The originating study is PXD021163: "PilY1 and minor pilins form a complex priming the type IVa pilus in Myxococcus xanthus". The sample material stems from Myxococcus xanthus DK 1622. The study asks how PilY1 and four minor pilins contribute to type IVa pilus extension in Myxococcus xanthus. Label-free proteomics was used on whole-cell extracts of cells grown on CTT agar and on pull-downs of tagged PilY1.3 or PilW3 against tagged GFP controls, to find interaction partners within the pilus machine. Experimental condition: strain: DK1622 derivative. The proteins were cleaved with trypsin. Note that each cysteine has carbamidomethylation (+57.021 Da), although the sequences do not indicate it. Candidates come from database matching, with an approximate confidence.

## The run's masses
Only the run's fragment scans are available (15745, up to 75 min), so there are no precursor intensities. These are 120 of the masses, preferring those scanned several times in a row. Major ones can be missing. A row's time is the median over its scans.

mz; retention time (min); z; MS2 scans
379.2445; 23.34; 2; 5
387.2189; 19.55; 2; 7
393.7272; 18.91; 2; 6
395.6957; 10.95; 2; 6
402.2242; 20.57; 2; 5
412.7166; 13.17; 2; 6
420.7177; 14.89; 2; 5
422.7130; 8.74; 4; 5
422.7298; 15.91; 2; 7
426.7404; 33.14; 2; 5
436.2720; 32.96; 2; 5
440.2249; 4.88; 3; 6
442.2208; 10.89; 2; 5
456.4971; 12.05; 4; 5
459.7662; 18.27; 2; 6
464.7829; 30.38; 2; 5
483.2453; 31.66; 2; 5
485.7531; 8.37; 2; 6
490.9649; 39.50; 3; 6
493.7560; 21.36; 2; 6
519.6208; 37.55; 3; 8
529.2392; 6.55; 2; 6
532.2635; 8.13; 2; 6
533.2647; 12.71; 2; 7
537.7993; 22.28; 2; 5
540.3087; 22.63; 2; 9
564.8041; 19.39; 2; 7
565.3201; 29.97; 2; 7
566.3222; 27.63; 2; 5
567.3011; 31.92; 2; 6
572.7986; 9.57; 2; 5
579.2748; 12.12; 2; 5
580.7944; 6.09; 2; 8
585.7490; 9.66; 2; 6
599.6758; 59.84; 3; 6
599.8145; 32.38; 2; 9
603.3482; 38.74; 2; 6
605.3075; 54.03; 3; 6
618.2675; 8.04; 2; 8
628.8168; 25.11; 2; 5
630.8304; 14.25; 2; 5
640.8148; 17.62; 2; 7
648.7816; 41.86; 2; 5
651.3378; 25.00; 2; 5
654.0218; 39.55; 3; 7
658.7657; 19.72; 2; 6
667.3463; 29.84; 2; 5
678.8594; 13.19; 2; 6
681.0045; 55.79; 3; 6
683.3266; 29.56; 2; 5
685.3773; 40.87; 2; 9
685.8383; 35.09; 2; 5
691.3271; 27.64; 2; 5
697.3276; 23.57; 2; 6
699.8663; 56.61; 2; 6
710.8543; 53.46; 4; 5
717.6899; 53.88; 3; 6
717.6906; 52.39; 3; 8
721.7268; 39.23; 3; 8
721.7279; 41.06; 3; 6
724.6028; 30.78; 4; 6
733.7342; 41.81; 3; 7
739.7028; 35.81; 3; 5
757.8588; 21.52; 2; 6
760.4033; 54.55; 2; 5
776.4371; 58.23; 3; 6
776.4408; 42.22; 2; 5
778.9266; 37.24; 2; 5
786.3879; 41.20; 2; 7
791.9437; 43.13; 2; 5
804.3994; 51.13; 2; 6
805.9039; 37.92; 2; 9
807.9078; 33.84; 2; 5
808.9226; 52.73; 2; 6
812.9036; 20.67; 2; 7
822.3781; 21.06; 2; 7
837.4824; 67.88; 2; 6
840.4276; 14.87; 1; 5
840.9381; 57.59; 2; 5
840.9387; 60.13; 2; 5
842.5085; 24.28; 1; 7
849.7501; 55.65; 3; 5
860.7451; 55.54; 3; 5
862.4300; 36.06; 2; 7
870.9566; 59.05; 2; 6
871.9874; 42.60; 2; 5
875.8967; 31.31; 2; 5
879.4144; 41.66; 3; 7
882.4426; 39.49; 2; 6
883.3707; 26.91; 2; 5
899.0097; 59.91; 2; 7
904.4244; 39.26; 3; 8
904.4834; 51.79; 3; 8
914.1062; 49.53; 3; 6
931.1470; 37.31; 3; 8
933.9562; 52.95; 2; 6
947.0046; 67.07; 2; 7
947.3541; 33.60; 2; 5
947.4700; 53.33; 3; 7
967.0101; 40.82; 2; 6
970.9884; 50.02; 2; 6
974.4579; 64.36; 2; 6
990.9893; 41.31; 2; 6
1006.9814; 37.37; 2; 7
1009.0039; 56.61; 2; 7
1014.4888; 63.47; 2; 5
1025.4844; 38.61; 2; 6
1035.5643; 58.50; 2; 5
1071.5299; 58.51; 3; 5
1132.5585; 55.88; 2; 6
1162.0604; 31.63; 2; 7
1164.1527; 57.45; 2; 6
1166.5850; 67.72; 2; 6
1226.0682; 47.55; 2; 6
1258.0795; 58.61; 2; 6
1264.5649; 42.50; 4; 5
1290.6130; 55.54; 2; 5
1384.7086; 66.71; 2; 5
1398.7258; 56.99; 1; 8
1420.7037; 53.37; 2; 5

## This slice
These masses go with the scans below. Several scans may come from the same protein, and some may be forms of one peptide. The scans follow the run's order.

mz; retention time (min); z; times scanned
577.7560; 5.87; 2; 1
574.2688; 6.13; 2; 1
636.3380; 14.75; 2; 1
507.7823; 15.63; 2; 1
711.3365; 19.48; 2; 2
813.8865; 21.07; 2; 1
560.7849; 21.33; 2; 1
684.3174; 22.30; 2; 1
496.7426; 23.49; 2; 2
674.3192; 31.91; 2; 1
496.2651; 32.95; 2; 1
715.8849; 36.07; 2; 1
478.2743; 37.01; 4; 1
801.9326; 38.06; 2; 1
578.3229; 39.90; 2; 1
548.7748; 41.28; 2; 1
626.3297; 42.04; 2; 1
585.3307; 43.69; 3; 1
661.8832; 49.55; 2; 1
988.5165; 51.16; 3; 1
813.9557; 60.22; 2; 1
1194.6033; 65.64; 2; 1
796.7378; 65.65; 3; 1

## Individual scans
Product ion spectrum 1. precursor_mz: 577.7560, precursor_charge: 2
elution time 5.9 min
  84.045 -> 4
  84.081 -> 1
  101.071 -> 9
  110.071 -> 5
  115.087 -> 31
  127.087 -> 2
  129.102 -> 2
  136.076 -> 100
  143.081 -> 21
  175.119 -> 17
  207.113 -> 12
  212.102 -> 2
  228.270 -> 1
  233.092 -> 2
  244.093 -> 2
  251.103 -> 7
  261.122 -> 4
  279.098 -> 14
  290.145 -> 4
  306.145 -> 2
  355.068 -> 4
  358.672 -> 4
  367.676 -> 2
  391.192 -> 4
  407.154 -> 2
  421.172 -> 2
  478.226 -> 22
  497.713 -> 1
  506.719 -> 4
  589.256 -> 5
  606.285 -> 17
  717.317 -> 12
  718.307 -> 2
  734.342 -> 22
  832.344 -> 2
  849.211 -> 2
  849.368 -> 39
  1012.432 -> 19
Call: AAYDQQSTDR
Assignment confidence: secure, 99%
Marked peaks:
  84.045 -> 4 imm(Q-NH3)
  84.081 -> 1 unknown
  101.071 -> 9 imm(Q)
  110.071 -> 5 unknown
  115.087 -> 31 a2
  127.087 -> 2 unknown
  129.102 -> 2 unknown
  136.076 -> 100 imm(Y)
  143.081 -> 21 b2
  175.119 -> 17 y1
  207.113 -> 12 unknown
  212.102 -> 2 unknown
  228.270 -> 1 unknown
  233.092 -> 2 unknown
  244.093 -> 2 int. DQ
  251.103 -> 7 int. YD-CO
  261.122 -> 4 unknown
  279.098 -> 14 int. YD
  290.145 -> 4 y2
  306.145 -> 2 b3
  355.068 -> 4 unknown
  358.672 -> 4 y6-H2O^2
  367.676 -> 2 y6^2
  391.192 -> 4 y3
  407.154 -> 2 int. YDQ
  421.172 -> 2 b4
  478.226 -> 22 y4
  497.713 -> 1 y8-H2O^2
  506.719 -> 4 y8^2
  589.256 -> 5 y5-NH3
  606.285 -> 17 y5
  717.317 -> 12 y6-NH3
  718.307 -> 2 unknown
  734.342 -> 22 y6
  832.344 -> 2 y7-NH3
  849.211 -> 2 unknown
  849.368 -> 39 y7
  1012.432 -> 19 y8

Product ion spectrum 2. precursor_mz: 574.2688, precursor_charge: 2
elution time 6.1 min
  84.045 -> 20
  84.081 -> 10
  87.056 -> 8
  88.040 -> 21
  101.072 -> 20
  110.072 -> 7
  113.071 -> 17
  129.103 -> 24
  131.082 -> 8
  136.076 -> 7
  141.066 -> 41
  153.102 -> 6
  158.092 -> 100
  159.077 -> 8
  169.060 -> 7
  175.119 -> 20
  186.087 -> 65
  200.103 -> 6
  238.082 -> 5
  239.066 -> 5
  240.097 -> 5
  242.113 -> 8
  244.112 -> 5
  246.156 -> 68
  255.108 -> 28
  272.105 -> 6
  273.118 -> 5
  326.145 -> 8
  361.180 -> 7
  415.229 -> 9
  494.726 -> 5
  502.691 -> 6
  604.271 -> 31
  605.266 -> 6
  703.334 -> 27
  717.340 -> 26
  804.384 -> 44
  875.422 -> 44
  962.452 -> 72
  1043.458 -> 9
Call: NASATVNEDAR
Assignment confidence: secure, 99%
Marked peaks:
  84.045 -> 20 imm(E-H2O)
  84.081 -> 10 unknown
  87.056 -> 8 a1
  88.040 -> 21 imm(D)
  101.072 -> 20 unknown
  110.072 -> 7 unknown
  113.071 -> 17 unknown
  129.103 -> 24 unknown
  131.082 -> 8 int. AS-CO
  136.076 -> 7 unknown
  141.066 -> 41 int. AS-H2O
  153.102 -> 6 unknown
  158.092 -> 100 a2
  159.077 -> 8 int. AS
  169.060 -> 7 b2-NH3
  175.119 -> 20 y1
  186.087 -> 65 b2
  200.103 -> 6 unknown
  238.082 -> 5 unknown
  239.066 -> 5 unknown
  240.097 -> 5 unknown
  242.113 -> 8 unknown
  244.112 -> 5 unknown
  246.156 -> 68 y2
  255.108 -> 28 b3-H2O
  272.105 -> 6 unknown
  273.118 -> 5 b3
  326.145 -> 8 b4-H2O
  361.180 -> 7 y3
  415.229 -> 9 unknown
  494.726 -> 5 unknown
  502.691 -> 6 unknown
  604.271 -> 31 y5
  605.266 -> 6 unknown
  703.334 -> 27 y6
  717.340 -> 26 unknown
  804.384 -> 44 y7
  875.422 -> 44 y8
  962.452 -> 72 y9
  1043.458 -> 9 unknown

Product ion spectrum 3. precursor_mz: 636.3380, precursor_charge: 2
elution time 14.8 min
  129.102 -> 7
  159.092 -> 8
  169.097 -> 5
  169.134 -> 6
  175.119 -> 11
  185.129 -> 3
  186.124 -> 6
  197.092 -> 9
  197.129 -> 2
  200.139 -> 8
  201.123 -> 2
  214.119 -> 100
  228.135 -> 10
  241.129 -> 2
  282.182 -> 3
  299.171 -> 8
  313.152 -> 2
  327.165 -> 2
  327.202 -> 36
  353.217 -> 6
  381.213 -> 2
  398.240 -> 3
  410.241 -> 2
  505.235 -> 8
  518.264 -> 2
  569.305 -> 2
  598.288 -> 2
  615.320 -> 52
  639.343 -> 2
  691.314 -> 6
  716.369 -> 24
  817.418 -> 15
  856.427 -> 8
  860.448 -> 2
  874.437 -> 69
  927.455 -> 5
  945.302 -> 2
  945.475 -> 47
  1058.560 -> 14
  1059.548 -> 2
Call: VNLAGTTPSGQAR
Assignment confidence: secure, 99%
Marked peaks:
  129.102 -> 7 unknown
  159.092 -> 8 unknown
  169.097 -> 5 unknown
  169.134 -> 6 unknown
  175.119 -> 11 y1
  185.129 -> 3 int. LA
  186.124 -> 6 a2
  197.092 -> 9 b2-NH3
  197.129 -> 2 unknown
  200.139 -> 8 int. NL-CO
  201.123 -> 2 unknown
  214.119 -> 100 b2
  228.135 -> 10 int. NL
  241.129 -> 2 unknown
  282.182 -> 3 unknown
  299.171 -> 8 int. NLA
  313.152 -> 2 unknown
  327.165 -> 2 unknown
  327.202 -> 36 b3
  353.217 -> 6 unknown
  381.213 -> 2 b4-NH3
  398.240 -> 3 b4
  410.241 -> 2 unknown
  505.235 -> 8 unknown
  518.264 -> 2 y5
  569.305 -> 2 unknown
  598.288 -> 2 y6-NH3
  615.320 -> 52 y6
  639.343 -> 2 b7-H2O
  691.314 -> 6 unknown
  716.369 -> 24 y7
  817.418 -> 15 y8
  856.427 -> 8 y9-H2O
  860.448 -> 2 unknown
  874.437 -> 69 y9
  927.455 -> 5 unknown
  945.302 -> 2 unknown
  945.475 -> 47 y10
  1058.560 -> 14 y11
  1059.548 -> 2 unknown

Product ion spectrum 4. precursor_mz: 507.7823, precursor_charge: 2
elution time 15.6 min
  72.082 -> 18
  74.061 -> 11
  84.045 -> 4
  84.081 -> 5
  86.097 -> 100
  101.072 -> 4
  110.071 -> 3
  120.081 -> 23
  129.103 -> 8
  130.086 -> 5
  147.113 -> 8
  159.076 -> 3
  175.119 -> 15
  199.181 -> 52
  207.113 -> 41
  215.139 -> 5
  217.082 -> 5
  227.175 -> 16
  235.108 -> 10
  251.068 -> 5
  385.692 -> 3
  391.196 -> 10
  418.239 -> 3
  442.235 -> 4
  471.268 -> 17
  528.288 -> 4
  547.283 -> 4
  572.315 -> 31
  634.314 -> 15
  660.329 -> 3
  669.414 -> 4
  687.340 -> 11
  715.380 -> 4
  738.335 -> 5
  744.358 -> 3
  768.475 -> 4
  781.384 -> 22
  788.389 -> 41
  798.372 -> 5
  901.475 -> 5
Call: LLTDTPQAR
Assignment confidence: secure, 99%
Marked peaks:
  72.082 -> 18 unknown
  74.061 -> 11 imm(T)
  84.045 -> 4 imm(Q-NH3)
  84.081 -> 5 unknown
  86.097 -> 100 imm(L/I)
  101.072 -> 4 imm(Q)
  110.071 -> 3 unknown
  120.081 -> 23 unknown
  129.103 -> 8 unknown
  130.086 -> 5 unknown
  147.113 -> 8 unknown
  159.076 -> 3 unknown
  175.119 -> 15 y1
  199.181 -> 52 a2
  207.113 -> 41 unknown
  215.139 -> 5 int. LT
  217.082 -> 5 int. TD
  227.175 -> 16 b2
  235.108 -> 10 unknown
  251.068 -> 5 unknown
  385.692 -> 3 y7-H2O^2
  391.196 -> 10 unknown
  418.239 -> 3 unknown
  442.235 -> 4 y8-H2O^2
  471.268 -> 17 y4
  528.288 -> 4 unknown
  547.283 -> 4 unknown
  572.315 -> 31 y5
  634.314 -> 15 unknown
  660.329 -> 3 unknown
  669.414 -> 4 unknown
  687.340 -> 11 y6
  715.380 -> 4 unknown
  738.335 -> 5 unknown
  744.358 -> 3 unknown
  768.475 -> 4 unknown
  781.384 -> 22 unknown
  788.389 -> 41 y7
  798.372 -> 5 unknown
  901.475 -> 5 y8
Further peaks fit a co-eluting peptide: SFFSEKDR, 2+, precursor 508.25. Ions: 235.11: b2, 418.24: y3, 547.28: y4, 634.31: y5, 781.38: y6

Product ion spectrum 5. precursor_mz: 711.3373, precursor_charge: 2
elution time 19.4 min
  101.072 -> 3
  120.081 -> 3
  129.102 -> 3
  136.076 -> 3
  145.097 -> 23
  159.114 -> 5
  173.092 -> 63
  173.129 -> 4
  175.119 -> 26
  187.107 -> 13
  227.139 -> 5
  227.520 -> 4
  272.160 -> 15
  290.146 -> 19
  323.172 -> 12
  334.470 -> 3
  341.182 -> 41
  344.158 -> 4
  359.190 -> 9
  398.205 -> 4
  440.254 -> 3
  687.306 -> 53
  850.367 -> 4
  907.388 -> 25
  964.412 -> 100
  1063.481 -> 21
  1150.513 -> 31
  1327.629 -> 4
Call: TAVSVGGYPGQDDR
Assignment confidence: secure, 99%
Marked peaks:
  101.072 -> 3 imm(Q)
  120.081 -> 3 unknown
  129.102 -> 3 unknown
  136.076 -> 3 imm(Y)
  145.097 -> 23 a2
  159.114 -> 5 int. VS-CO
  173.092 -> 63 b2
  173.129 -> 4 unknown
  175.119 -> 26 y1
  187.107 -> 13 int. VS
  227.139 -> 5 unknown
  227.520 -> 4 unknown
  272.160 -> 15 b3
  290.146 -> 19 y2
  323.172 -> 12 unknown
  334.470 -> 3 unknown
  341.182 -> 41 b4-H2O
  344.158 -> 4 unknown
  359.190 -> 9 b4
  398.205 -> 4 unknown
  440.254 -> 3 b5-H2O
  687.306 -> 53 y6
  850.367 -> 4 y7
  907.388 -> 25 y8
  964.412 -> 100 y9
  1063.481 -> 21 y10
  1150.513 -> 31 y11
  1327.629 -> 4 unknown

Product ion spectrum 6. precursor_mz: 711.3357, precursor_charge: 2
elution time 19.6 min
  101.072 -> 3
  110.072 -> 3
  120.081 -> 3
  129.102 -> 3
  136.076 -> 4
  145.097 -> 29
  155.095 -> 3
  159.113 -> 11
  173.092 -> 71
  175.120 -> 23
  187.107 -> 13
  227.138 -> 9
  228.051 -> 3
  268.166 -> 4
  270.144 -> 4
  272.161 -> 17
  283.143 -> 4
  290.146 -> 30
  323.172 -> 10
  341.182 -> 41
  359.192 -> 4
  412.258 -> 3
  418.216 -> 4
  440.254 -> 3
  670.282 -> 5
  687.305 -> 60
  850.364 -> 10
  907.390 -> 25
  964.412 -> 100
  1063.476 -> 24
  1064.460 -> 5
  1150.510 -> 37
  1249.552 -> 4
The same precursor as scan 5 and at about the same time. Recurring here: that scan's y1, y2, y6, y7, y8, y9, y10 and y11.
Call: TAVSVGGYPGQDDR
Assignment confidence: secure, 99%
Marked peaks:
  101.072 -> 3 imm(Q)
  110.072 -> 3 unknown
  120.081 -> 3 unknown
  129.102 -> 3 unknown
  136.076 -> 4 imm(Y)
  145.097 -> 29 a2
  155.095 -> 3 unknown
  159.113 -> 11 int. VS-CO
  173.092 -> 71 b2
  175.120 -> 23 y1
  187.107 -> 13 int. VS
  227.138 -> 9 unknown
  228.051 -> 3 unknown
  268.166 -> 4 unknown
  270.144 -> 4 unknown
  272.161 -> 17 b3
  283.143 -> 4 unknown
  290.146 -> 30 y2
  323.172 -> 10 unknown
  341.182 -> 41 b4-H2O
  359.192 -> 4 b4
  412.258 -> 3 unknown
  418.216 -> 4 unknown
  440.254 -> 3 b5-H2O
  670.282 -> 5 y6-NH3
  687.305 -> 60 y6
  850.364 -> 10 y7
  907.390 -> 25 y8
  964.412 -> 100 y9
  1063.476 -> 24 y10
  1064.460 -> 5 unknown
  1150.510 -> 37 y11
  1249.552 -> 4 unknown

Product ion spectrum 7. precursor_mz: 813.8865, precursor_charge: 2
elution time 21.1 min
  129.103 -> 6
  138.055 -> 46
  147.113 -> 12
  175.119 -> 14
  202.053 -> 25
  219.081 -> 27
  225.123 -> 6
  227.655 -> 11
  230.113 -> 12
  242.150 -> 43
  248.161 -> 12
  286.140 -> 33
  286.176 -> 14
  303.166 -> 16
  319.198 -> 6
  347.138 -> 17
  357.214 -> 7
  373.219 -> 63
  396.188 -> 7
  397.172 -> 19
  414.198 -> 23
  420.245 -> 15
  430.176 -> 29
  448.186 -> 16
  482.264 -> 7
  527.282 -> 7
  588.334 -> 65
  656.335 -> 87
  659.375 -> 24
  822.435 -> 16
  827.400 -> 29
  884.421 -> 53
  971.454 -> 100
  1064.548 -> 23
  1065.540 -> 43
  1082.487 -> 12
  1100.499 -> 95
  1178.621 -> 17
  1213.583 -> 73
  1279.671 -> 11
Call: GDLQLESGGNPGEPTR
Assignment confidence: secure, 99%
Marked peaks:
  129.103 -> 6 unknown
  138.055 -> 46 unknown
  147.113 -> 12 unknown
  175.119 -> 14 y1
  202.053 -> 25 unknown
  219.081 -> 27 unknown
  225.123 -> 6 unknown
  227.655 -> 11 unknown
  230.113 -> 12 unknown
  242.150 -> 43 int. LQ
  248.161 -> 12 unknown
  286.140 -> 33 b3
  286.176 -> 14 unknown
  303.166 -> 16 unknown
  319.198 -> 6 unknown
  347.138 -> 17 unknown
  357.214 -> 7 unknown
  373.219 -> 63 y3
  396.188 -> 7 b4-H2O
  397.172 -> 19 b4-NH3
  414.198 -> 23 b4
  420.245 -> 15 unknown
  430.176 -> 29 unknown
  448.186 -> 16 unknown
  482.264 -> 7 unknown
  527.282 -> 7 b5
  588.334 -> 65 unknown
  656.335 -> 87 unknown
  659.375 -> 24 unknown
  822.435 -> 16 unknown
  827.400 -> 29 y8
  884.421 -> 53 y9
  971.454 -> 100 b10
  1064.548 -> 23 unknown
  1065.540 -> 43 unknown
  1082.487 -> 12 y11-H2O
  1100.499 -> 95 y11
  1178.621 -> 17 unknown
  1213.583 -> 73 y12
  1279.671 -> 11 unknown
Further peaks fit a co-eluting peptide: AM(+15.99)QTINQYAPATATK, 2+, precursor 812.90. Ions: 147.11: y1, 219.08: b2, 248.16: y2, 319.20: y3, 347.14: b3, 420.25: y4, 448.19: b4, 588.33: y6, 659.38: y7, 822.44: y8

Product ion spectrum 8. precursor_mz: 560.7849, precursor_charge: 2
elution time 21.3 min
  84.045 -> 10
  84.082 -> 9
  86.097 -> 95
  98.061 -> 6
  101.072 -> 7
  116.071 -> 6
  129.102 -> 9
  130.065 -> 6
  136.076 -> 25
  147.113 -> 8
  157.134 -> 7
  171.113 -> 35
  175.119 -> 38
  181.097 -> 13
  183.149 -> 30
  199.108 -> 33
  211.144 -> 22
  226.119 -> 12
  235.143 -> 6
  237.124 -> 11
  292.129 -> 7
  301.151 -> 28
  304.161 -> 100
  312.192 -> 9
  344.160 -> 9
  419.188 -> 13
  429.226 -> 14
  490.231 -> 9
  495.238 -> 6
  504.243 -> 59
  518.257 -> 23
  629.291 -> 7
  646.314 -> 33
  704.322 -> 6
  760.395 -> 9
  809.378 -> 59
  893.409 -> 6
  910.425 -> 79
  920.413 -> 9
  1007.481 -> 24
Call: LPTYQVDER
Assignment confidence: secure, 99%
Marked peaks:
  84.045 -> 10 imm(E-H2O)
  84.082 -> 9 unknown
  86.097 -> 95 imm(L/I)
  98.061 -> 6 unknown
  101.072 -> 7 imm(Q)
  116.071 -> 6 unknown
  129.102 -> 9 unknown
  130.065 -> 6 unknown
  136.076 -> 25 imm(Y)
  147.113 -> 8 unknown
  157.134 -> 7 unknown
  171.113 -> 35 int. PT-CO
  175.119 -> 38 y1
  181.097 -> 13 int. PT-H2O
  183.149 -> 30 a2
  199.108 -> 33 int. PT
  211.144 -> 22 b2
  226.119 -> 12 unknown
  235.143 -> 6 unknown
  237.124 -> 11 unknown
  292.129 -> 7 int. YQ
  301.151 -> 28 unknown
  304.161 -> 100 y2
  312.192 -> 9 b3
  344.160 -> 9 unknown
  419.188 -> 13 y3
  429.226 -> 14 unknown
  490.231 -> 9 int. PTYQ
  495.238 -> 6 y8-H2O^2
  504.243 -> 59 y8^2
  518.257 -> 23 y4
  629.291 -> 7 y5-NH3
  646.314 -> 33 y5
  704.322 -> 6 int. PTYQVD
  760.395 -> 9 unknown
  809.378 -> 59 y6
  893.409 -> 6 unknown
  910.425 -> 79 y7
  920.413 -> 9 unknown
  1007.481 -> 24 y8

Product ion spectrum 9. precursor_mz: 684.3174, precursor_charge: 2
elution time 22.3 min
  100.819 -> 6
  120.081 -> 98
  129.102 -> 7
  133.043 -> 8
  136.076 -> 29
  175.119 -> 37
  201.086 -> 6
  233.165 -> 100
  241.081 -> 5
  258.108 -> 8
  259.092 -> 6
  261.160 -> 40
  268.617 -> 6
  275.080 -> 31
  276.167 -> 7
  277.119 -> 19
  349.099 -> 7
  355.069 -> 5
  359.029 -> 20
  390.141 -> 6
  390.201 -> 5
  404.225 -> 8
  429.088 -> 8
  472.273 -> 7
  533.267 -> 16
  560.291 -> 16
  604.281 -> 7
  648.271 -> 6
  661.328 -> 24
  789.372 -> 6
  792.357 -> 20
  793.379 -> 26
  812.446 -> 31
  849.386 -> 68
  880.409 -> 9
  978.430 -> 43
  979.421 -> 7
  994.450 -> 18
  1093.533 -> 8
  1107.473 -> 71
Call: LFEEGMQEQTR
Assignment confidence: secure, 99%
Marked peaks:
  100.819 -> 6 unknown
  120.081 -> 98 imm(F)
  129.102 -> 7 unknown
  133.043 -> 8 unknown
  136.076 -> 29 unknown
  175.119 -> 37 y1
  201.086 -> 6 unknown
  233.165 -> 100 a2
  241.081 -> 5 int. EE-H2O
  258.108 -> 8 int. QE
  259.092 -> 6 int. EE
  261.160 -> 40 b2
  268.617 -> 6 unknown
  275.080 -> 31 unknown
  276.167 -> 7 y2
  277.119 -> 19 int. FE
  349.099 -> 7 unknown
  355.069 -> 5 unknown
  359.029 -> 20 unknown
  390.141 -> 6 unknown
  390.201 -> 5 b3
  404.225 -> 8 y3
  429.088 -> 8 unknown
  472.273 -> 7 unknown
  533.267 -> 16 y4
  560.291 -> 16 unknown
  604.281 -> 7 unknown
  648.271 -> 6 unknown
  661.328 -> 24 y5
  789.372 -> 6 unknown
  792.357 -> 20 y6
  793.379 -> 26 unknown
  812.446 -> 31 unknown
  849.386 -> 68 y7
  880.409 -> 9 unknown
  978.430 -> 43 y8
  979.421 -> 7 unknown
  994.450 -> 18 unknown
  1093.533 -> 8 unknown
  1107.473 -> 71 y9

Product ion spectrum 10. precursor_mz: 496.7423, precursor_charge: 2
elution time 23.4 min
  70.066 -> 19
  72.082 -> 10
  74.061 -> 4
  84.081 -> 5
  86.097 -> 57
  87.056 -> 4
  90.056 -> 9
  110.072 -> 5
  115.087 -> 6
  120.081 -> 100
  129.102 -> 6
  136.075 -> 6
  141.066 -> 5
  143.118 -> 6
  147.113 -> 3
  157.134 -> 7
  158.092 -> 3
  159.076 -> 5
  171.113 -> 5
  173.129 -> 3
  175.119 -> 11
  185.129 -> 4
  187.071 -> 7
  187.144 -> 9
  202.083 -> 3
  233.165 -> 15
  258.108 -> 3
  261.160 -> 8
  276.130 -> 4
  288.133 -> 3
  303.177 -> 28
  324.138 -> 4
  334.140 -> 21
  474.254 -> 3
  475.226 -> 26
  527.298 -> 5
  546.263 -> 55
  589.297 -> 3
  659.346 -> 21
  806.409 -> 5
Call: ADFLAGDAGR
Assignment confidence: secure, 99%
Marked peaks:
  70.066 -> 19 unknown
  72.082 -> 10 unknown
  74.061 -> 4 unknown
  84.081 -> 5 unknown
  86.097 -> 57 imm(L/I)
  87.056 -> 4 unknown
  90.056 -> 9 unknown
  110.072 -> 5 unknown
  115.087 -> 6 unknown
  120.081 -> 100 imm(F)
  129.102 -> 6 unknown
  136.075 -> 6 unknown
  141.066 -> 5 unknown
  143.118 -> 6 unknown
  147.113 -> 3 unknown
  157.134 -> 7 int. LA-CO
  158.092 -> 3 y1-NH3
  159.076 -> 5 a2
  171.113 -> 5 unknown
  173.129 -> 3 unknown
  175.119 -> 11 y1
  185.129 -> 4 int. LA
  187.071 -> 7 b2
  187.144 -> 9 unknown
  202.083 -> 3 unknown
  233.165 -> 15 int. FL-CO
  258.108 -> 3 unknown
  261.160 -> 8 int. FL
  276.130 -> 4 unknown
  288.133 -> 3 unknown
  303.177 -> 28 y3
  324.138 -> 4 unknown
  334.140 -> 21 b3
  474.254 -> 3 unknown
  475.226 -> 26 y5
  527.298 -> 5 unknown
  546.263 -> 55 y6
  589.297 -> 3 unknown
  659.346 -> 21 y7
  806.409 -> 5 y8

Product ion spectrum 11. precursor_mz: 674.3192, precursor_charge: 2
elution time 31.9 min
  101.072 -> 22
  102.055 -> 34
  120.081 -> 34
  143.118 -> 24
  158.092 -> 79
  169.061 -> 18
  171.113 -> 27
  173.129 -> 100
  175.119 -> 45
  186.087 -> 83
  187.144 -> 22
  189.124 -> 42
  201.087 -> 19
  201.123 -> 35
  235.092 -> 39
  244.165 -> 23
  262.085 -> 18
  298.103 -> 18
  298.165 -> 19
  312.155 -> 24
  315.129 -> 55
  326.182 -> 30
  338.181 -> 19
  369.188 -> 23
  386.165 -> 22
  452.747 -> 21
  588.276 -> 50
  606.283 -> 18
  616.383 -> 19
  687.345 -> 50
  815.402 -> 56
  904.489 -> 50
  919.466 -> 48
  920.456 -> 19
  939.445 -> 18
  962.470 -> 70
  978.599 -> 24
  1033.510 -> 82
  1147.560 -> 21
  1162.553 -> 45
Call: NAEAFQVSYYR
Assignment confidence: secure, 99%
Marked peaks:
  101.072 -> 22 imm(Q)
  102.055 -> 34 imm(E)
  120.081 -> 34 imm(F)
  143.118 -> 24 unknown
  158.092 -> 79 a2
  169.061 -> 18 b2-NH3
  171.113 -> 27 unknown
  173.129 -> 100 unknown
  175.119 -> 45 y1
  186.087 -> 83 b2
  187.144 -> 22 unknown
  189.124 -> 42 unknown
  201.087 -> 19 int. AE
  201.123 -> 35 unknown
  235.092 -> 39 unknown
  244.165 -> 23 unknown
  262.085 -> 18 unknown
  298.103 -> 18 b3-NH3
  298.165 -> 19 unknown
  312.155 -> 24 unknown
  315.129 -> 55 b3
  326.182 -> 30 unknown
  338.181 -> 19 y2
  369.188 -> 23 unknown
  386.165 -> 22 b4
  452.747 -> 21 unknown
  588.276 -> 50 y4
  606.283 -> 18 unknown
  616.383 -> 19 unknown
  687.345 -> 50 y5
  815.402 -> 56 y6
  904.489 -> 50 unknown
  919.466 -> 48 unknown
  920.456 -> 19 unknown
  939.445 -> 18 unknown
  962.470 -> 70 y7
  978.599 -> 24 unknown
  1033.510 -> 82 y8
  1147.560 -> 21 unknown
  1162.553 -> 45 y9

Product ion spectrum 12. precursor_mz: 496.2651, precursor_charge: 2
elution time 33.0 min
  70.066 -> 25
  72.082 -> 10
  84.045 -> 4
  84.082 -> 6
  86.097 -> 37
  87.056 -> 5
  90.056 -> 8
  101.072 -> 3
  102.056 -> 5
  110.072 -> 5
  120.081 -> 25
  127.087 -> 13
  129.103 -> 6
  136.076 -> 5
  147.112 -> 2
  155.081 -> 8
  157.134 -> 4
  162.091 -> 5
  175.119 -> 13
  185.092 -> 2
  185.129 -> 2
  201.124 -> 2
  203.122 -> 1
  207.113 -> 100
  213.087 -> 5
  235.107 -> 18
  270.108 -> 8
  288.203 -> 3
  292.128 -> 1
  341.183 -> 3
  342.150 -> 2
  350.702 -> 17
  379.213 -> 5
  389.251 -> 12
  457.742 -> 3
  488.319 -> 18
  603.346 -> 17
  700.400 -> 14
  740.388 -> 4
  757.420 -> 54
Call: SFGPDVTLR
Assignment confidence: secure, 99%
Marked peaks:
  70.066 -> 25 imm(P)
  72.082 -> 10 imm(V)
  84.045 -> 4 unknown
  84.082 -> 6 unknown
  86.097 -> 37 imm(L/I)
  87.056 -> 5 unknown
  90.056 -> 8 unknown
  101.072 -> 3 unknown
  102.056 -> 5 unknown
  110.072 -> 5 unknown
  120.081 -> 25 imm(F)
  127.087 -> 13 int. GP-CO
  129.103 -> 6 unknown
  136.076 -> 5 unknown
  147.112 -> 2 unknown
  155.081 -> 8 int. GP
  157.134 -> 4 unknown
  162.091 -> 5 unknown
  175.119 -> 13 y1
  185.092 -> 2 int. PD-CO
  185.129 -> 2 unknown
  201.124 -> 2 int. VT
  203.122 -> 1 unknown
  207.113 -> 100 a2
  213.087 -> 5 int. PD
  235.107 -> 18 b2
  270.108 -> 8 int. GPD
  288.203 -> 3 y2
  292.128 -> 1 b3
  341.183 -> 3 unknown
  342.150 -> 2 unknown
  350.702 -> 17 y6^2
  379.213 -> 5 y7^2
  389.251 -> 12 y3
  457.742 -> 3 unknown
  488.319 -> 18 y4
  603.346 -> 17 y5
  700.400 -> 14 y6
  740.388 -> 4 y7-NH3
  757.420 -> 54 y7

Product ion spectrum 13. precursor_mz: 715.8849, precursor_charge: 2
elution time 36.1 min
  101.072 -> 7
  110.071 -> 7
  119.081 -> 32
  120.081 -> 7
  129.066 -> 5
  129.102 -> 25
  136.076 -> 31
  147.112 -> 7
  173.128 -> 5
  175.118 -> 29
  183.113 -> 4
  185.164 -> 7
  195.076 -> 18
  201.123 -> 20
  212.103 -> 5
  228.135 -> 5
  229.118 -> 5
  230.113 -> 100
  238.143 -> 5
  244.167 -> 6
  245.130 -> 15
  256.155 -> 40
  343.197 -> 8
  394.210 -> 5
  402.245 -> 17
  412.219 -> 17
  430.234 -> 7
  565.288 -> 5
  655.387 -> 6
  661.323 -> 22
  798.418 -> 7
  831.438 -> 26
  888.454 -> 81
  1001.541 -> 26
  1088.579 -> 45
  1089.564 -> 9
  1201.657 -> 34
Call: TQLSLGGLSGDQVR
Assignment confidence: secure, 99%
Marked peaks:
  101.072 -> 7 imm(Q)
  110.071 -> 7 unknown
  119.081 -> 32 unknown
  120.081 -> 7 unknown
  129.066 -> 5 unknown
  129.102 -> 25 unknown
  136.076 -> 31 unknown
  147.112 -> 7 unknown
  173.128 -> 5 int. LS-CO
  175.118 -> 29 y1
  183.113 -> 4 int. LS-H2O
  185.164 -> 7 unknown
  195.076 -> 18 unknown
  201.123 -> 20 int. LS
  212.103 -> 5 b2-H2O
  228.135 -> 5 int. QV
  229.118 -> 5 unknown
  230.113 -> 100 b2
  238.143 -> 5 unknown
  244.167 -> 6 unknown
  245.130 -> 15 unknown
  256.155 -> 40 unknown
  343.197 -> 8 b3
  394.210 -> 5 unknown
  402.245 -> 17 y3
  412.219 -> 17 b4-H2O
  430.234 -> 7 b4
  565.288 -> 5 unknown
  655.387 -> 6 unknown
  661.323 -> 22 y6
  798.418 -> 7 unknown
  831.438 -> 26 y8
  888.454 -> 81 y9
  1001.541 -> 26 y10
  1088.579 -> 45 y11
  1089.564 -> 9 unknown
  1201.657 -> 34 y12

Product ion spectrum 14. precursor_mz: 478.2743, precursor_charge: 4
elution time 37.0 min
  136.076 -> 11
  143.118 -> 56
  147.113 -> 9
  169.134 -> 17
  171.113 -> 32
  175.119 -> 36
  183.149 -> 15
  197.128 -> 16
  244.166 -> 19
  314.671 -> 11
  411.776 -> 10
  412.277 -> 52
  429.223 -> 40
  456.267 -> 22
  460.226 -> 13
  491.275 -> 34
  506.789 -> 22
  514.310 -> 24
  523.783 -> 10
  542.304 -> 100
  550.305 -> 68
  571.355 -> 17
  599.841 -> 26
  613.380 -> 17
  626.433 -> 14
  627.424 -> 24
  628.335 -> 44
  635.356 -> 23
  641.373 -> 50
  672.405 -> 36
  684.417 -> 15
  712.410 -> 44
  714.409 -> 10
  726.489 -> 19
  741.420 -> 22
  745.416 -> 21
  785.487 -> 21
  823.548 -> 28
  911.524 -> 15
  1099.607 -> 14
Call: RNSALVAVSTGLLHGMKR
Assignment confidence: secure, 99%
Marked peaks:
  136.076 -> 11 unknown
  143.118 -> 56 int. VA-CO
  147.113 -> 9 unknown
  169.134 -> 17 unknown
  171.113 -> 32 int. VA
  175.119 -> 36 y1
  183.149 -> 15 unknown
  197.128 -> 16 unknown
  244.166 -> 19 unknown
  314.671 -> 11 y5^2
  411.776 -> 10 unknown
  412.277 -> 52 unknown
  429.223 -> 40 b4
  456.267 -> 22 y8^2
  460.226 -> 13 unknown
  491.275 -> 34 y4
  506.789 -> 22 y9^2
  514.310 -> 24 a5
  523.783 -> 10 unknown
  542.304 -> 100 b5
  550.305 -> 68 y10^2
  571.355 -> 17 unknown
  599.841 -> 26 y11^2
  613.380 -> 17 a6
  626.433 -> 14 unknown
  627.424 -> 24 unknown
  628.335 -> 44 y5
  635.356 -> 23 y12^2
  641.373 -> 50 b6
  672.405 -> 36 unknown
  684.417 -> 15 a7
  712.410 -> 44 b7
  714.409 -> 10 unknown
  726.489 -> 19 unknown
  741.420 -> 22 y6
  745.416 -> 21 unknown
  785.487 -> 21 unknown
  823.548 -> 28 unknown
  911.524 -> 15 y8
  1099.607 -> 14 y10

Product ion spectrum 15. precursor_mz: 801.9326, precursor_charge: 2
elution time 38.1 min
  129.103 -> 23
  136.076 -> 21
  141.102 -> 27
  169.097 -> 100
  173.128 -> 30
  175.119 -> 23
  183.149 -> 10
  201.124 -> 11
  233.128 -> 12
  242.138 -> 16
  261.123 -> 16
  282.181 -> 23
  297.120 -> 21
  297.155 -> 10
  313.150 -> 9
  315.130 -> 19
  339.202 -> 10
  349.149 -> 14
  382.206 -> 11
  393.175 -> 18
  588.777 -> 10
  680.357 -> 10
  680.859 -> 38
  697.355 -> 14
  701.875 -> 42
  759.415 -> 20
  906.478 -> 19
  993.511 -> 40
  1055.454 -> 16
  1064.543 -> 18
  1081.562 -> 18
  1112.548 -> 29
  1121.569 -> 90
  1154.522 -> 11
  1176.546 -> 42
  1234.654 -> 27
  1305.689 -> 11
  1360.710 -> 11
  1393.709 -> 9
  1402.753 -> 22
Call: TVPAIGASFSQQQLR
Assignment confidence: secure, 99%
Marked peaks:
  129.103 -> 23 unknown
  136.076 -> 21 unknown
  141.102 -> 27 unknown
  169.097 -> 100 unknown
  173.128 -> 30 a2
  175.119 -> 23 y1
  183.149 -> 10 unknown
  201.124 -> 11 b2
  233.128 -> 12 unknown
  242.138 -> 16 unknown
  261.123 -> 16 unknown
  282.181 -> 23 int. PAI
  297.120 -> 21 unknown
  297.155 -> 10 unknown
  313.150 -> 9 unknown
  315.130 -> 19 unknown
  339.202 -> 10 int. PAIG
  349.149 -> 14 unknown
  382.206 -> 11 unknown
  393.175 -> 18 int. ASFS
  588.777 -> 10 unknown
  680.357 -> 10 unknown
  680.859 -> 38 unknown
  697.355 -> 14 unknown
  701.875 -> 42 y13^2
  759.415 -> 20 y6
  906.478 -> 19 y7
  993.511 -> 40 y8
  1055.454 -> 16 unknown
  1064.543 -> 18 y9
  1081.562 -> 18 unknown
  1112.548 -> 29 unknown
  1121.569 -> 90 y10
  1154.522 -> 11 unknown
  1176.546 -> 42 unknown
  1234.654 -> 27 y11
  1305.689 -> 11 y12
  1360.710 -> 11 unknown
  1393.709 -> 9 unknown
  1402.753 -> 22 y13

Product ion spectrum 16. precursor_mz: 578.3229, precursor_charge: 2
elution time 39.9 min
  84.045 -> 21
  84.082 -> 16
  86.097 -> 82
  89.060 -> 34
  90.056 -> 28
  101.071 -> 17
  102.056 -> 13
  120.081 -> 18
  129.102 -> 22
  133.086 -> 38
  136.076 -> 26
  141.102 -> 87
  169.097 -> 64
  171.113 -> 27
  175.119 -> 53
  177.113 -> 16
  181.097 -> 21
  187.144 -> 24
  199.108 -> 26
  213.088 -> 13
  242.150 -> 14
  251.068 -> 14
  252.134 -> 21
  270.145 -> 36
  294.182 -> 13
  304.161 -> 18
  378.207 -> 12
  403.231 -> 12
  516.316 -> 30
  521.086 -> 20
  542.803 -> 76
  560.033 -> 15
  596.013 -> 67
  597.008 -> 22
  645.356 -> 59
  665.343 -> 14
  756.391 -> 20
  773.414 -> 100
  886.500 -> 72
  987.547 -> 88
Call: APTLQELVER
Assignment confidence: secure, 99%
Marked peaks:
  84.045 -> 21 imm(E-H2O)
  84.082 -> 16 unknown
  86.097 -> 82 imm(L/I)
  89.060 -> 34 unknown
  90.056 -> 28 unknown
  101.071 -> 17 imm(Q)
  102.056 -> 13 imm(E)
  120.081 -> 18 unknown
  129.102 -> 22 unknown
  133.086 -> 38 unknown
  136.076 -> 26 unknown
  141.102 -> 87 a2
  169.097 -> 64 b2
  171.113 -> 27 int. PT-CO
  175.119 -> 53 y1
  177.113 -> 16 unknown
  181.097 -> 21 int. PT-H2O
  187.144 -> 24 unknown
  199.108 -> 26 int. PT
  213.088 -> 13 unknown
  242.150 -> 14 a3
  251.068 -> 14 unknown
  252.134 -> 21 b3-H2O
  270.145 -> 36 b3
  294.182 -> 13 unknown
  304.161 -> 18 y2
  378.207 -> 12 y6-H2O^2
  403.231 -> 12 y3
  516.316 -> 30 y4
  521.086 -> 20 unknown
  542.803 -> 76 y9^2
  560.033 -> 15 unknown
  596.013 -> 67 unknown
  597.008 -> 22 unknown
  645.356 -> 59 y5
  665.343 -> 14 unknown
  756.391 -> 20 y6-NH3
  773.414 -> 100 y6
  886.500 -> 72 y7
  987.547 -> 88 y8

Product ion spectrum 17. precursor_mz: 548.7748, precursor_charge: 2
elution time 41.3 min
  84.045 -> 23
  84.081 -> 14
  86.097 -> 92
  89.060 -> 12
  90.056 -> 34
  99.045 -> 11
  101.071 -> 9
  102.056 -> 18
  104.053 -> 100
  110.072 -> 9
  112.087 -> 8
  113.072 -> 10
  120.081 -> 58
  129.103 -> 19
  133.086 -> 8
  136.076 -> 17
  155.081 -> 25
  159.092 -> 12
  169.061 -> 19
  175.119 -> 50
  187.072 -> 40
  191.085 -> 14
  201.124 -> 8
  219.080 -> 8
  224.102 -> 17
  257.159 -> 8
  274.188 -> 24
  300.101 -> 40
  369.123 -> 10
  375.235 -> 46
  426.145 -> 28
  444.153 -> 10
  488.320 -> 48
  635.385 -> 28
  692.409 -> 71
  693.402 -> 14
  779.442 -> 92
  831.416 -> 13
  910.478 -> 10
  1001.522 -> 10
Call: EGMSGFLTVR
Assignment confidence: secure, 99%
Marked peaks:
  84.045 -> 23 imm(E-H2O)
  84.081 -> 14 unknown
  86.097 -> 92 imm(L/I)
  89.060 -> 12 unknown
  90.056 -> 34 unknown
  99.045 -> 11 unknown
  101.071 -> 9 unknown
  102.056 -> 18 a1
  104.053 -> 100 imm(M)
  110.072 -> 9 unknown
  112.087 -> 8 imm(R-NH3)
  113.072 -> 10 unknown
  120.081 -> 58 imm(F)
  129.103 -> 19 unknown
  133.086 -> 8 unknown
  136.076 -> 17 unknown
  155.081 -> 25 unknown
  159.092 -> 12 unknown
  169.061 -> 19 b2-H2O
  175.119 -> 50 y1
  187.072 -> 40 b2
  191.085 -> 14 int. MS-CO
  201.124 -> 8 int. TV
  219.080 -> 8 int. MS
  224.102 -> 17 unknown
  257.159 -> 8 y2-NH3
  274.188 -> 24 y2
  300.101 -> 40 b3-H2O
  369.123 -> 10 unknown
  375.235 -> 46 y3
  426.145 -> 28 unknown
  444.153 -> 10 b5-H2O
  488.320 -> 48 y4
  635.385 -> 28 y5
  692.409 -> 71 y6
  693.402 -> 14 unknown
  779.442 -> 92 y7
  831.416 -> 13 unknown
  910.478 -> 10 y8
  1001.522 -> 10 unknown

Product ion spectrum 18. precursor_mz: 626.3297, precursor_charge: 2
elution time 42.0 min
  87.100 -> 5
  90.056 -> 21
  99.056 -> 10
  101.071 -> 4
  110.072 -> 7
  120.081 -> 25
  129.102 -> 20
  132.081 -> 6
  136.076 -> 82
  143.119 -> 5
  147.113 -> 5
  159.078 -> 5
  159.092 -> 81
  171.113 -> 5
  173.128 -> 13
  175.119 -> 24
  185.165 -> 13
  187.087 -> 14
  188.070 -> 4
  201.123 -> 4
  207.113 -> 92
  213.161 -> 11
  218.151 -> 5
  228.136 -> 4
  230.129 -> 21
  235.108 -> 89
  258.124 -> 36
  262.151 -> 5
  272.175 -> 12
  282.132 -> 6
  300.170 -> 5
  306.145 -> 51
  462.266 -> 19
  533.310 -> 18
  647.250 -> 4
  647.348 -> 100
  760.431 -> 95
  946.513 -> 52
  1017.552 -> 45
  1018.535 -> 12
Call: AYAWLNASISR
Assignment confidence: secure, 99%
Marked peaks:
  87.100 -> 5 unknown
  90.056 -> 21 unknown
  99.056 -> 10 unknown
  101.071 -> 4 unknown
  110.072 -> 7 unknown
  120.081 -> 25 unknown
  129.102 -> 20 unknown
  132.081 -> 6 unknown
  136.076 -> 82 imm(Y)
  143.119 -> 5 unknown
  147.113 -> 5 unknown
  159.078 -> 5 int. AS
  159.092 -> 81 imm(W)
  171.113 -> 5 unknown
  173.128 -> 13 int. SI-CO
  175.119 -> 24 y1
  185.165 -> 13 unknown
  187.087 -> 14 unknown
  188.070 -> 4 unknown
  201.123 -> 4 int. SI
  207.113 -> 92 a2
  213.161 -> 11 unknown
  218.151 -> 5 unknown
  228.136 -> 4 int. LN
  230.129 -> 21 int. AW-CO
  235.108 -> 89 b2
  258.124 -> 36 int. AW
  262.151 -> 5 y2
  272.175 -> 12 int. WL-CO
  282.132 -> 6 unknown
  300.170 -> 5 int. WL
  306.145 -> 51 b3
  462.266 -> 19 y4
  533.310 -> 18 unknown
  647.250 -> 4 unknown
  647.348 -> 100 y6
  760.431 -> 95 y7
  946.513 -> 52 y8
  1017.552 -> 45 y9
  1018.535 -> 12 unknown

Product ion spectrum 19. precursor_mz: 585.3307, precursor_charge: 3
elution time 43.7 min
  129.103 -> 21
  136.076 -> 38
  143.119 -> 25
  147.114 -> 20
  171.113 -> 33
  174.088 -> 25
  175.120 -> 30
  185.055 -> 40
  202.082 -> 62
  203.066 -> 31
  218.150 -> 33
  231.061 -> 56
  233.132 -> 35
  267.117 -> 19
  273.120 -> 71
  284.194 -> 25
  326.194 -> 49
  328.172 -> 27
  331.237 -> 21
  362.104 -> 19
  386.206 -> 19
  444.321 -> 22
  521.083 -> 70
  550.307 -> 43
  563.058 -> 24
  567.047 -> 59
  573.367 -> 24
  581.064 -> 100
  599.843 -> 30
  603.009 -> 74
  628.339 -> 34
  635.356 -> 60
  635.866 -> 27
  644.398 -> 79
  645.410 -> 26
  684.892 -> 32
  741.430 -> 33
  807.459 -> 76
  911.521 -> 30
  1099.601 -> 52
Relative to scan 14, this peptide measures about 156.10 Da lighter. Recurring here: scan 14's y1, y5, y6, y8, y10, y10^2, y11^2 and y12^2. Shifted by that mass: that scan's b4 to 273.12 (b3 here), b5 to 386.21 (b4 here).
Call: NSALVAVSTGLLHGMKR
Assignment confidence: secure, 98%
Marked peaks:
  129.103 -> 21 unknown
  136.076 -> 38 unknown
  143.119 -> 25 unknown
  147.114 -> 20 unknown
  171.113 -> 33 unknown
  174.088 -> 25 a2
  175.120 -> 30 y1
  185.055 -> 40 b2-NH3
  202.082 -> 62 b2
  203.066 -> 31 unknown
  218.150 -> 33 unknown
  231.061 -> 56 unknown
  233.132 -> 35 unknown
  267.117 -> 19 unknown
  273.120 -> 71 b3
  284.194 -> 25 unknown
  326.194 -> 49 unknown
  328.172 -> 27 unknown
  331.237 -> 21 unknown
  362.104 -> 19 unknown
  386.206 -> 19 b4
  444.321 -> 22 unknown
  521.083 -> 70 unknown
  550.307 -> 43 y10^2
  563.058 -> 24 unknown
  567.047 -> 59 unknown
  573.367 -> 24 unknown
  581.064 -> 100 unknown
  599.843 -> 30 y11^2
  603.009 -> 74 unknown
  628.339 -> 34 y5
  635.356 -> 60 y12^2
  635.866 -> 27 unknown
  644.398 -> 79 unknown
  645.410 -> 26 unknown
  684.892 -> 32 y13^2
  741.430 -> 33 y6
  807.459 -> 76 unknown
  911.521 -> 30 y8
  1099.601 -> 52 y10

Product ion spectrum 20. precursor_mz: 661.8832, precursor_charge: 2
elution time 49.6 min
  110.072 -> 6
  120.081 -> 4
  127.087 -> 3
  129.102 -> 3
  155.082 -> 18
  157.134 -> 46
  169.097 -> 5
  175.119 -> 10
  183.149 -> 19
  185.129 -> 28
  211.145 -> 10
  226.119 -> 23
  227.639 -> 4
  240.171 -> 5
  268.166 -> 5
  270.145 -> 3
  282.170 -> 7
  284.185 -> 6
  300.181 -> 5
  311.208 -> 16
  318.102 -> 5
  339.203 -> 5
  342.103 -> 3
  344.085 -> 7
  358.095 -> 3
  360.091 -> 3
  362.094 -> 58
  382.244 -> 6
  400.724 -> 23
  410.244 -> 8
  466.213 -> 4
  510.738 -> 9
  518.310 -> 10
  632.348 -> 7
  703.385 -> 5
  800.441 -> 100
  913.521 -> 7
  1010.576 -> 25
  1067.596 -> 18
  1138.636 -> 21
Call: AIAGPLPANPFVR
Assignment confidence: secure, 99%
Marked peaks:
  110.072 -> 6 unknown
  120.081 -> 4 imm(F)
  127.087 -> 3 int. GP-CO
  129.102 -> 3 unknown
  155.082 -> 18 int. GP
  157.134 -> 46 a2
  169.097 -> 5 int. PA
  175.119 -> 10 y1
  183.149 -> 19 int. PL-CO
  185.129 -> 28 b2
  211.145 -> 10 int. PL
  226.119 -> 23 int. AGP
  227.639 -> 4 unknown
  240.171 -> 5 unknown
  268.166 -> 5 int. GPL
  270.145 -> 3 unknown
  282.170 -> 7 unknown
  284.185 -> 6 unknown
  300.181 -> 5 unknown
  311.208 -> 16 unknown
  318.102 -> 5 unknown
  339.203 -> 5 int. IAGP
  342.103 -> 3 unknown
  344.085 -> 7 unknown
  358.095 -> 3 unknown
  360.091 -> 3 unknown
  362.094 -> 58 unknown
  382.244 -> 6 a5
  400.724 -> 23 y7^2
  410.244 -> 8 b5
  466.213 -> 4 unknown
  510.738 -> 9 unknown
  518.310 -> 10 y4
  632.348 -> 7 y5
  703.385 -> 5 y6
  800.441 -> 100 y7
  913.521 -> 7 y8
  1010.576 -> 25 y9
  1067.596 -> 18 y10
  1138.636 -> 21 y11

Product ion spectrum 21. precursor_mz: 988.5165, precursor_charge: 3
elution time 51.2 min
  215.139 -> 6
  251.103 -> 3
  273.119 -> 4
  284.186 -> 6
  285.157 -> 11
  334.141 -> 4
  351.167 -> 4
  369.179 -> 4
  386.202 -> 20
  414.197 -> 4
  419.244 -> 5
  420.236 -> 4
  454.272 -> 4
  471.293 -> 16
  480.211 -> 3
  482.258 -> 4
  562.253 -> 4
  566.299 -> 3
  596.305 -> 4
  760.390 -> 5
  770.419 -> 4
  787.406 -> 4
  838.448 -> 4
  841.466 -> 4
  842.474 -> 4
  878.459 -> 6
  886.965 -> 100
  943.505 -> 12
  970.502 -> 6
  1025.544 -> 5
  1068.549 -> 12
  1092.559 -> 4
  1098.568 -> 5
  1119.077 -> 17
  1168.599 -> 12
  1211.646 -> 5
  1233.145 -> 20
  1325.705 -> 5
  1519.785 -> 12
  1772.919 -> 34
Call: LTNGIEVTSYIPGVGHNLQEHSVVMIR
Assignment confidence: secure, 99%
Marked peaks:
  215.139 -> 6 b2
  251.103 -> 3 int. SY
  273.119 -> 4 int. TNG
  284.186 -> 6 unknown
  285.157 -> 11 int. NGI
  334.141 -> 4 unknown
  351.167 -> 4 unknown
  369.179 -> 4 b4-NH3
  386.202 -> 20 b4
  414.197 -> 4 int. NGIE
  419.244 -> 5 y3
  420.236 -> 4 unknown
  454.272 -> 4 unknown
  471.293 -> 16 unknown
  480.211 -> 3 unknown
  482.258 -> 4 b5-NH3
  562.253 -> 4 unknown
  566.299 -> 3 unknown
  596.305 -> 4 unknown
  760.390 -> 5 y13^2
  770.419 -> 4 unknown
  787.406 -> 4 unknown
  838.448 -> 4 y15^2
  841.466 -> 4 y7
  842.474 -> 4 y7 isotope
  878.459 -> 6 y16-NH3^2
  886.965 -> 100 y16^2
  943.505 -> 12 y17^2
  970.502 -> 6 y8
  1025.544 -> 5 unknown
  1068.549 -> 12 y19^2
  1092.559 -> 4 unknown
  1098.568 -> 5 y9
  1119.077 -> 17 y20^2
  1168.599 -> 12 y21^2
  1211.646 -> 5 y10
  1233.145 -> 20 y22^2
  1325.705 -> 5 y11
  1519.785 -> 12 y13
  1772.919 -> 34 y16

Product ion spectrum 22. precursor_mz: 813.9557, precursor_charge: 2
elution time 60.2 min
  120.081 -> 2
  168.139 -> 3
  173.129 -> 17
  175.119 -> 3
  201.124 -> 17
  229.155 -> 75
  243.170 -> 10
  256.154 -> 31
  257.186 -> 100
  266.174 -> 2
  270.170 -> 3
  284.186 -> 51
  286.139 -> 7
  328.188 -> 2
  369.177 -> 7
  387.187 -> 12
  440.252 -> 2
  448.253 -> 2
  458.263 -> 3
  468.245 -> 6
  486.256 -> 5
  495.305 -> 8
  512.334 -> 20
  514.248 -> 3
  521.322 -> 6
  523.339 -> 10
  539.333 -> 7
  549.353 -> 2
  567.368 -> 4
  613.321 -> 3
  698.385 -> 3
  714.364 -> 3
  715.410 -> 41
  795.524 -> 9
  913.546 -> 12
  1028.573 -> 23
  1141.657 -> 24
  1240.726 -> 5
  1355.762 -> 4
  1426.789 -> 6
Call: TVADVLDVVPGLSVSR
Assignment confidence: secure, 99%
Marked peaks:
  120.081 -> 2 unknown
  168.139 -> 3 unknown
  173.129 -> 17 a2
  175.119 -> 3 y1
  201.124 -> 17 b2
  229.155 -> 75 unknown
  243.170 -> 10 unknown
  256.154 -> 31 unknown
  257.186 -> 100 unknown
  266.174 -> 2 unknown
  270.170 -> 3 unknown
  284.186 -> 51 unknown
  286.139 -> 7 int. VAD
  328.188 -> 2 int. DVL
  369.177 -> 7 b4-H2O
  387.187 -> 12 b4
  440.252 -> 2 unknown
  448.253 -> 2 y4
  458.263 -> 3 a5
  468.245 -> 6 b5-H2O
  486.256 -> 5 b5
  495.305 -> 8 unknown
  512.334 -> 20 unknown
  514.248 -> 3 unknown
  521.322 -> 6 unknown
  523.339 -> 10 unknown
  539.333 -> 7 unknown
  549.353 -> 2 unknown
  567.368 -> 4 unknown
  613.321 -> 3 unknown
  698.385 -> 3 y7-NH3
  714.364 -> 3 b7
  715.410 -> 41 y7
  795.524 -> 9 unknown
  913.546 -> 12 y9
  1028.573 -> 23 y10
  1141.657 -> 24 y11
  1240.726 -> 5 y12
  1355.762 -> 4 y13
  1426.789 -> 6 y14

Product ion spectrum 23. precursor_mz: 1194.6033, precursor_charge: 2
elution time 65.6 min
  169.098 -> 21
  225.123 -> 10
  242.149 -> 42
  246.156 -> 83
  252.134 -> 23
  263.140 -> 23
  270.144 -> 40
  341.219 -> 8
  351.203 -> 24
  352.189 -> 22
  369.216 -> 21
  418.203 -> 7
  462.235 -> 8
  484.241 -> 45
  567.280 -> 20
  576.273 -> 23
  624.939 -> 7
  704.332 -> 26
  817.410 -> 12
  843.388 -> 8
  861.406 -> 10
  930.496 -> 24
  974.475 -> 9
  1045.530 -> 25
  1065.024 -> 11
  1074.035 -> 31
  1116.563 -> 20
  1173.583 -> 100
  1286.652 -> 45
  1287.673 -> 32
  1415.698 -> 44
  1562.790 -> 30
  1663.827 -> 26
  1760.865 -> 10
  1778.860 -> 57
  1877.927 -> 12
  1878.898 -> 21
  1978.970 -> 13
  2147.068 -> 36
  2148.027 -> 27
Call: LQPATVDTFELGADLIQSAGDAR
Assignment confidence: secure, 99%
Marked peaks:
  169.098 -> 21 int. PA
  225.123 -> 10 b2-NH3
  242.149 -> 42 b2
  246.156 -> 83 y2
  252.134 -> 23 int. PAT-H2O
  263.140 -> 23 unknown
  270.144 -> 40 int. PAT
  341.219 -> 8 unknown
  351.203 -> 24 unknown
  352.189 -> 22 unknown
  369.216 -> 21 int. PATV
  418.203 -> 7 y4
  462.235 -> 8 unknown
  484.241 -> 45 int. PATVD
  567.280 -> 20 unknown
  576.273 -> 23 y6
  624.939 -> 7 unknown
  704.332 -> 26 y7
  817.410 -> 12 y8
  843.388 -> 8 unknown
  861.406 -> 10 unknown
  930.496 -> 24 y9
  974.475 -> 9 unknown
  1045.530 -> 25 y10
  1065.024 -> 11 y21-H2O^2
  1074.035 -> 31 y21^2
  1116.563 -> 20 y11
  1173.583 -> 100 y12
  1286.652 -> 45 y13
  1287.673 -> 32 unknown
  1415.698 -> 44 y14
  1562.790 -> 30 y15
  1663.827 -> 26 y16
  1760.865 -> 10 y17-H2O
  1778.860 -> 57 y17
  1877.927 -> 12 y18
  1878.898 -> 21 unknown
  1978.970 -> 13 y19
  2147.068 -> 36 y21
  2148.027 -> 27 unknown

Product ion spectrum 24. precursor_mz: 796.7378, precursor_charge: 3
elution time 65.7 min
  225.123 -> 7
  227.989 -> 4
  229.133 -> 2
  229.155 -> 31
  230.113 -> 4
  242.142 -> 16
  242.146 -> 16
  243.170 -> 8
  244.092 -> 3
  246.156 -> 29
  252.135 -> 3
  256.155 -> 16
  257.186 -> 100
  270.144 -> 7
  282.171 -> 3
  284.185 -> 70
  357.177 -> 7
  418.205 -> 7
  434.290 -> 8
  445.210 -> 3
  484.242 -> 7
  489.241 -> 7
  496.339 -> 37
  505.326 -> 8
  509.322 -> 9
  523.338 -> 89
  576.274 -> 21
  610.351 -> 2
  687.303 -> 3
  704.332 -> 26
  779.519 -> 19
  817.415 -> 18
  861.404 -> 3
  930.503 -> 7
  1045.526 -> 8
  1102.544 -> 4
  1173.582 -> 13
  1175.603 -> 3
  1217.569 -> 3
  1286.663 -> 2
The same neutral mass as scan 23, in a different charge state and at about the same time. Shared peaks include that scan's y4, y6, y7, y8, y9, y10, y12 and y13.
Call: LQPATVDTFELGADLIQSAGDAR
Assignment confidence: secure, 99%
Marked peaks:
  225.123 -> 7 b2-NH3
  227.989 -> 4 unknown
  229.133 -> 2 y2-NH3
  229.155 -> 31 unknown
  230.113 -> 4 unknown
  242.142 -> 16 unknown
  242.146 -> 16 unknown
  243.170 -> 8 unknown
  244.092 -> 3 int. GAD
  246.156 -> 29 y2
  252.135 -> 3 int. PAT-H2O
  256.155 -> 16 unknown
  257.186 -> 100 unknown
  270.144 -> 7 int. PAT
  282.171 -> 3 unknown
  284.185 -> 70 unknown
  357.177 -> 7 int. LGAD
  418.205 -> 7 y4
  434.290 -> 8 unknown
  445.210 -> 3 unknown
  484.242 -> 7 int. PATVD
  489.241 -> 7 y5
  496.339 -> 37 unknown
  505.326 -> 8 unknown
  509.322 -> 9 unknown
  523.338 -> 89 unknown
  576.274 -> 21 y6
  610.351 -> 2 b6
  687.303 -> 3 y7-NH3
  704.332 -> 26 y7
  779.519 -> 19 unknown
  817.415 -> 18 y8
  861.404 -> 3 unknown
  930.503 -> 7 y9
  1045.526 -> 8 y10
  1102.544 -> 4 b10
  1173.582 -> 13 y12
  1175.603 -> 3 unknown
  1217.569 -> 3 unknown
  1286.663 -> 2 y13

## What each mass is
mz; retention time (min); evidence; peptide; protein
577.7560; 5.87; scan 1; AAYDQQSTDR; Transporter, outer membrane receptor (OMR) family (Q1D485)
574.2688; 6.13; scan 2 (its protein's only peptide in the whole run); NASATVNEDAR; Cyclic nucleotide-binding domain protein (Q1D8V4) (rests on one peptide)
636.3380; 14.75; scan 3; VNLAGTTPSGQAR; Lipoprotein (Q1DCM3)
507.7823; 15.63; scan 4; LLTDTPQAR; Transporter, outer membrane receptor (OMR) family (Q1D485)
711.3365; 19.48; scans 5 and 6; TAVSVGGYPGQDDR; Transporter, outer membrane receptor (OMR) family (Q1D485)
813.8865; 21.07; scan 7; GDLQLESGGNPGEPTR; Lipoprotein (Q1DCM3)
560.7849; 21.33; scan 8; LPTYQVDER; Hydrolase (Q1DD75)
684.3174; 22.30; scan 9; LFEEGMQEQTR; Transporter, outer membrane receptor (OMR) family (Q1D485)
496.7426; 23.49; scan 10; ADFLAGDAGR; Hydrolase (Q1DD75)
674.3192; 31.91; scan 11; NAEAFQVSYYR; Lipoprotein (Q1DCM3)
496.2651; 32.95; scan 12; SFGPDVTLR; Transporter, outer membrane receptor (OMR) family (Q1D485)
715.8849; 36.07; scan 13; TQLSLGGLSGDQVR; TonB family protein (Q1DBN3)
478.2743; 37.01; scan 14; RNSALVAVSTGLLHGMKR; htpX
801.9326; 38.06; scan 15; TVPAIGASFSQQQLR; Transporter, outer membrane receptor (OMR) family (Q1D485)
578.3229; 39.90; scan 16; APTLQELVER; Transporter, outer membrane receptor (OMR) family (Q1D485)
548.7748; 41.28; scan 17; EGMSGFLTVR; Transporter, outer membrane receptor (OMR) family (Q1D485)
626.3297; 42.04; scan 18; AYAWLNASISR; Transporter, outer membrane receptor (OMR) family (Q1D485)
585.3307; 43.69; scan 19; NSALVAVSTGLLHGMKR; htpX
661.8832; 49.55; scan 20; AIAGPLPANPFVR; Hydrolase (Q1DD75)
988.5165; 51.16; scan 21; LTNGIEVTSYIPGVGHNLQEHSVVMIR; rpsL
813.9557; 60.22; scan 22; TVADVLDVVPGLSVSR; Transporter, outer membrane receptor (OMR) family (Q1D485)
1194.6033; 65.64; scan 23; LQPATVDTFELGADLIQSAGDAR; Transporter, outer membrane receptor (OMR) family (Q1D485)
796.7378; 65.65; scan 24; LQPATVDTFELGADLIQSAGDAR; Transporter, outer membrane receptor (OMR) family (Q1D485)

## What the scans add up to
- Scans 1, 4, 5, 6, 9, 12, 15, 16, 17, 18, 22, 23 and 24: 11 peptides of Transporter, outer membrane receptor (OMR) family (MXAN_4365, Q1D485). These scans cover residues 261-275, 281-296, 376-389, 513-521, 524-533, 551-561, 705-714, 731-753, 805-815, 827-835 and 926-935 of its 938 residues.
- Scans 3, 7 and 11: 3 peptides of Lipoprotein (MXAN_1343, Q1DCM3). These scans cover residues 52-62, 89-101 and 122-137 of its 190 residues.
- Scans 8, 10 and 20: 3 peptides of Hydrolase (MXAN_1138, Q1DD75). These scans cover residues 253-265, 280-289 and 325-333 of its 373 residues.
- Scans 14 and 19: 2 peptides of Protease HtpX homolog (htpX, Q1DEU3). These scans cover residues 126-143 of its 305 residues.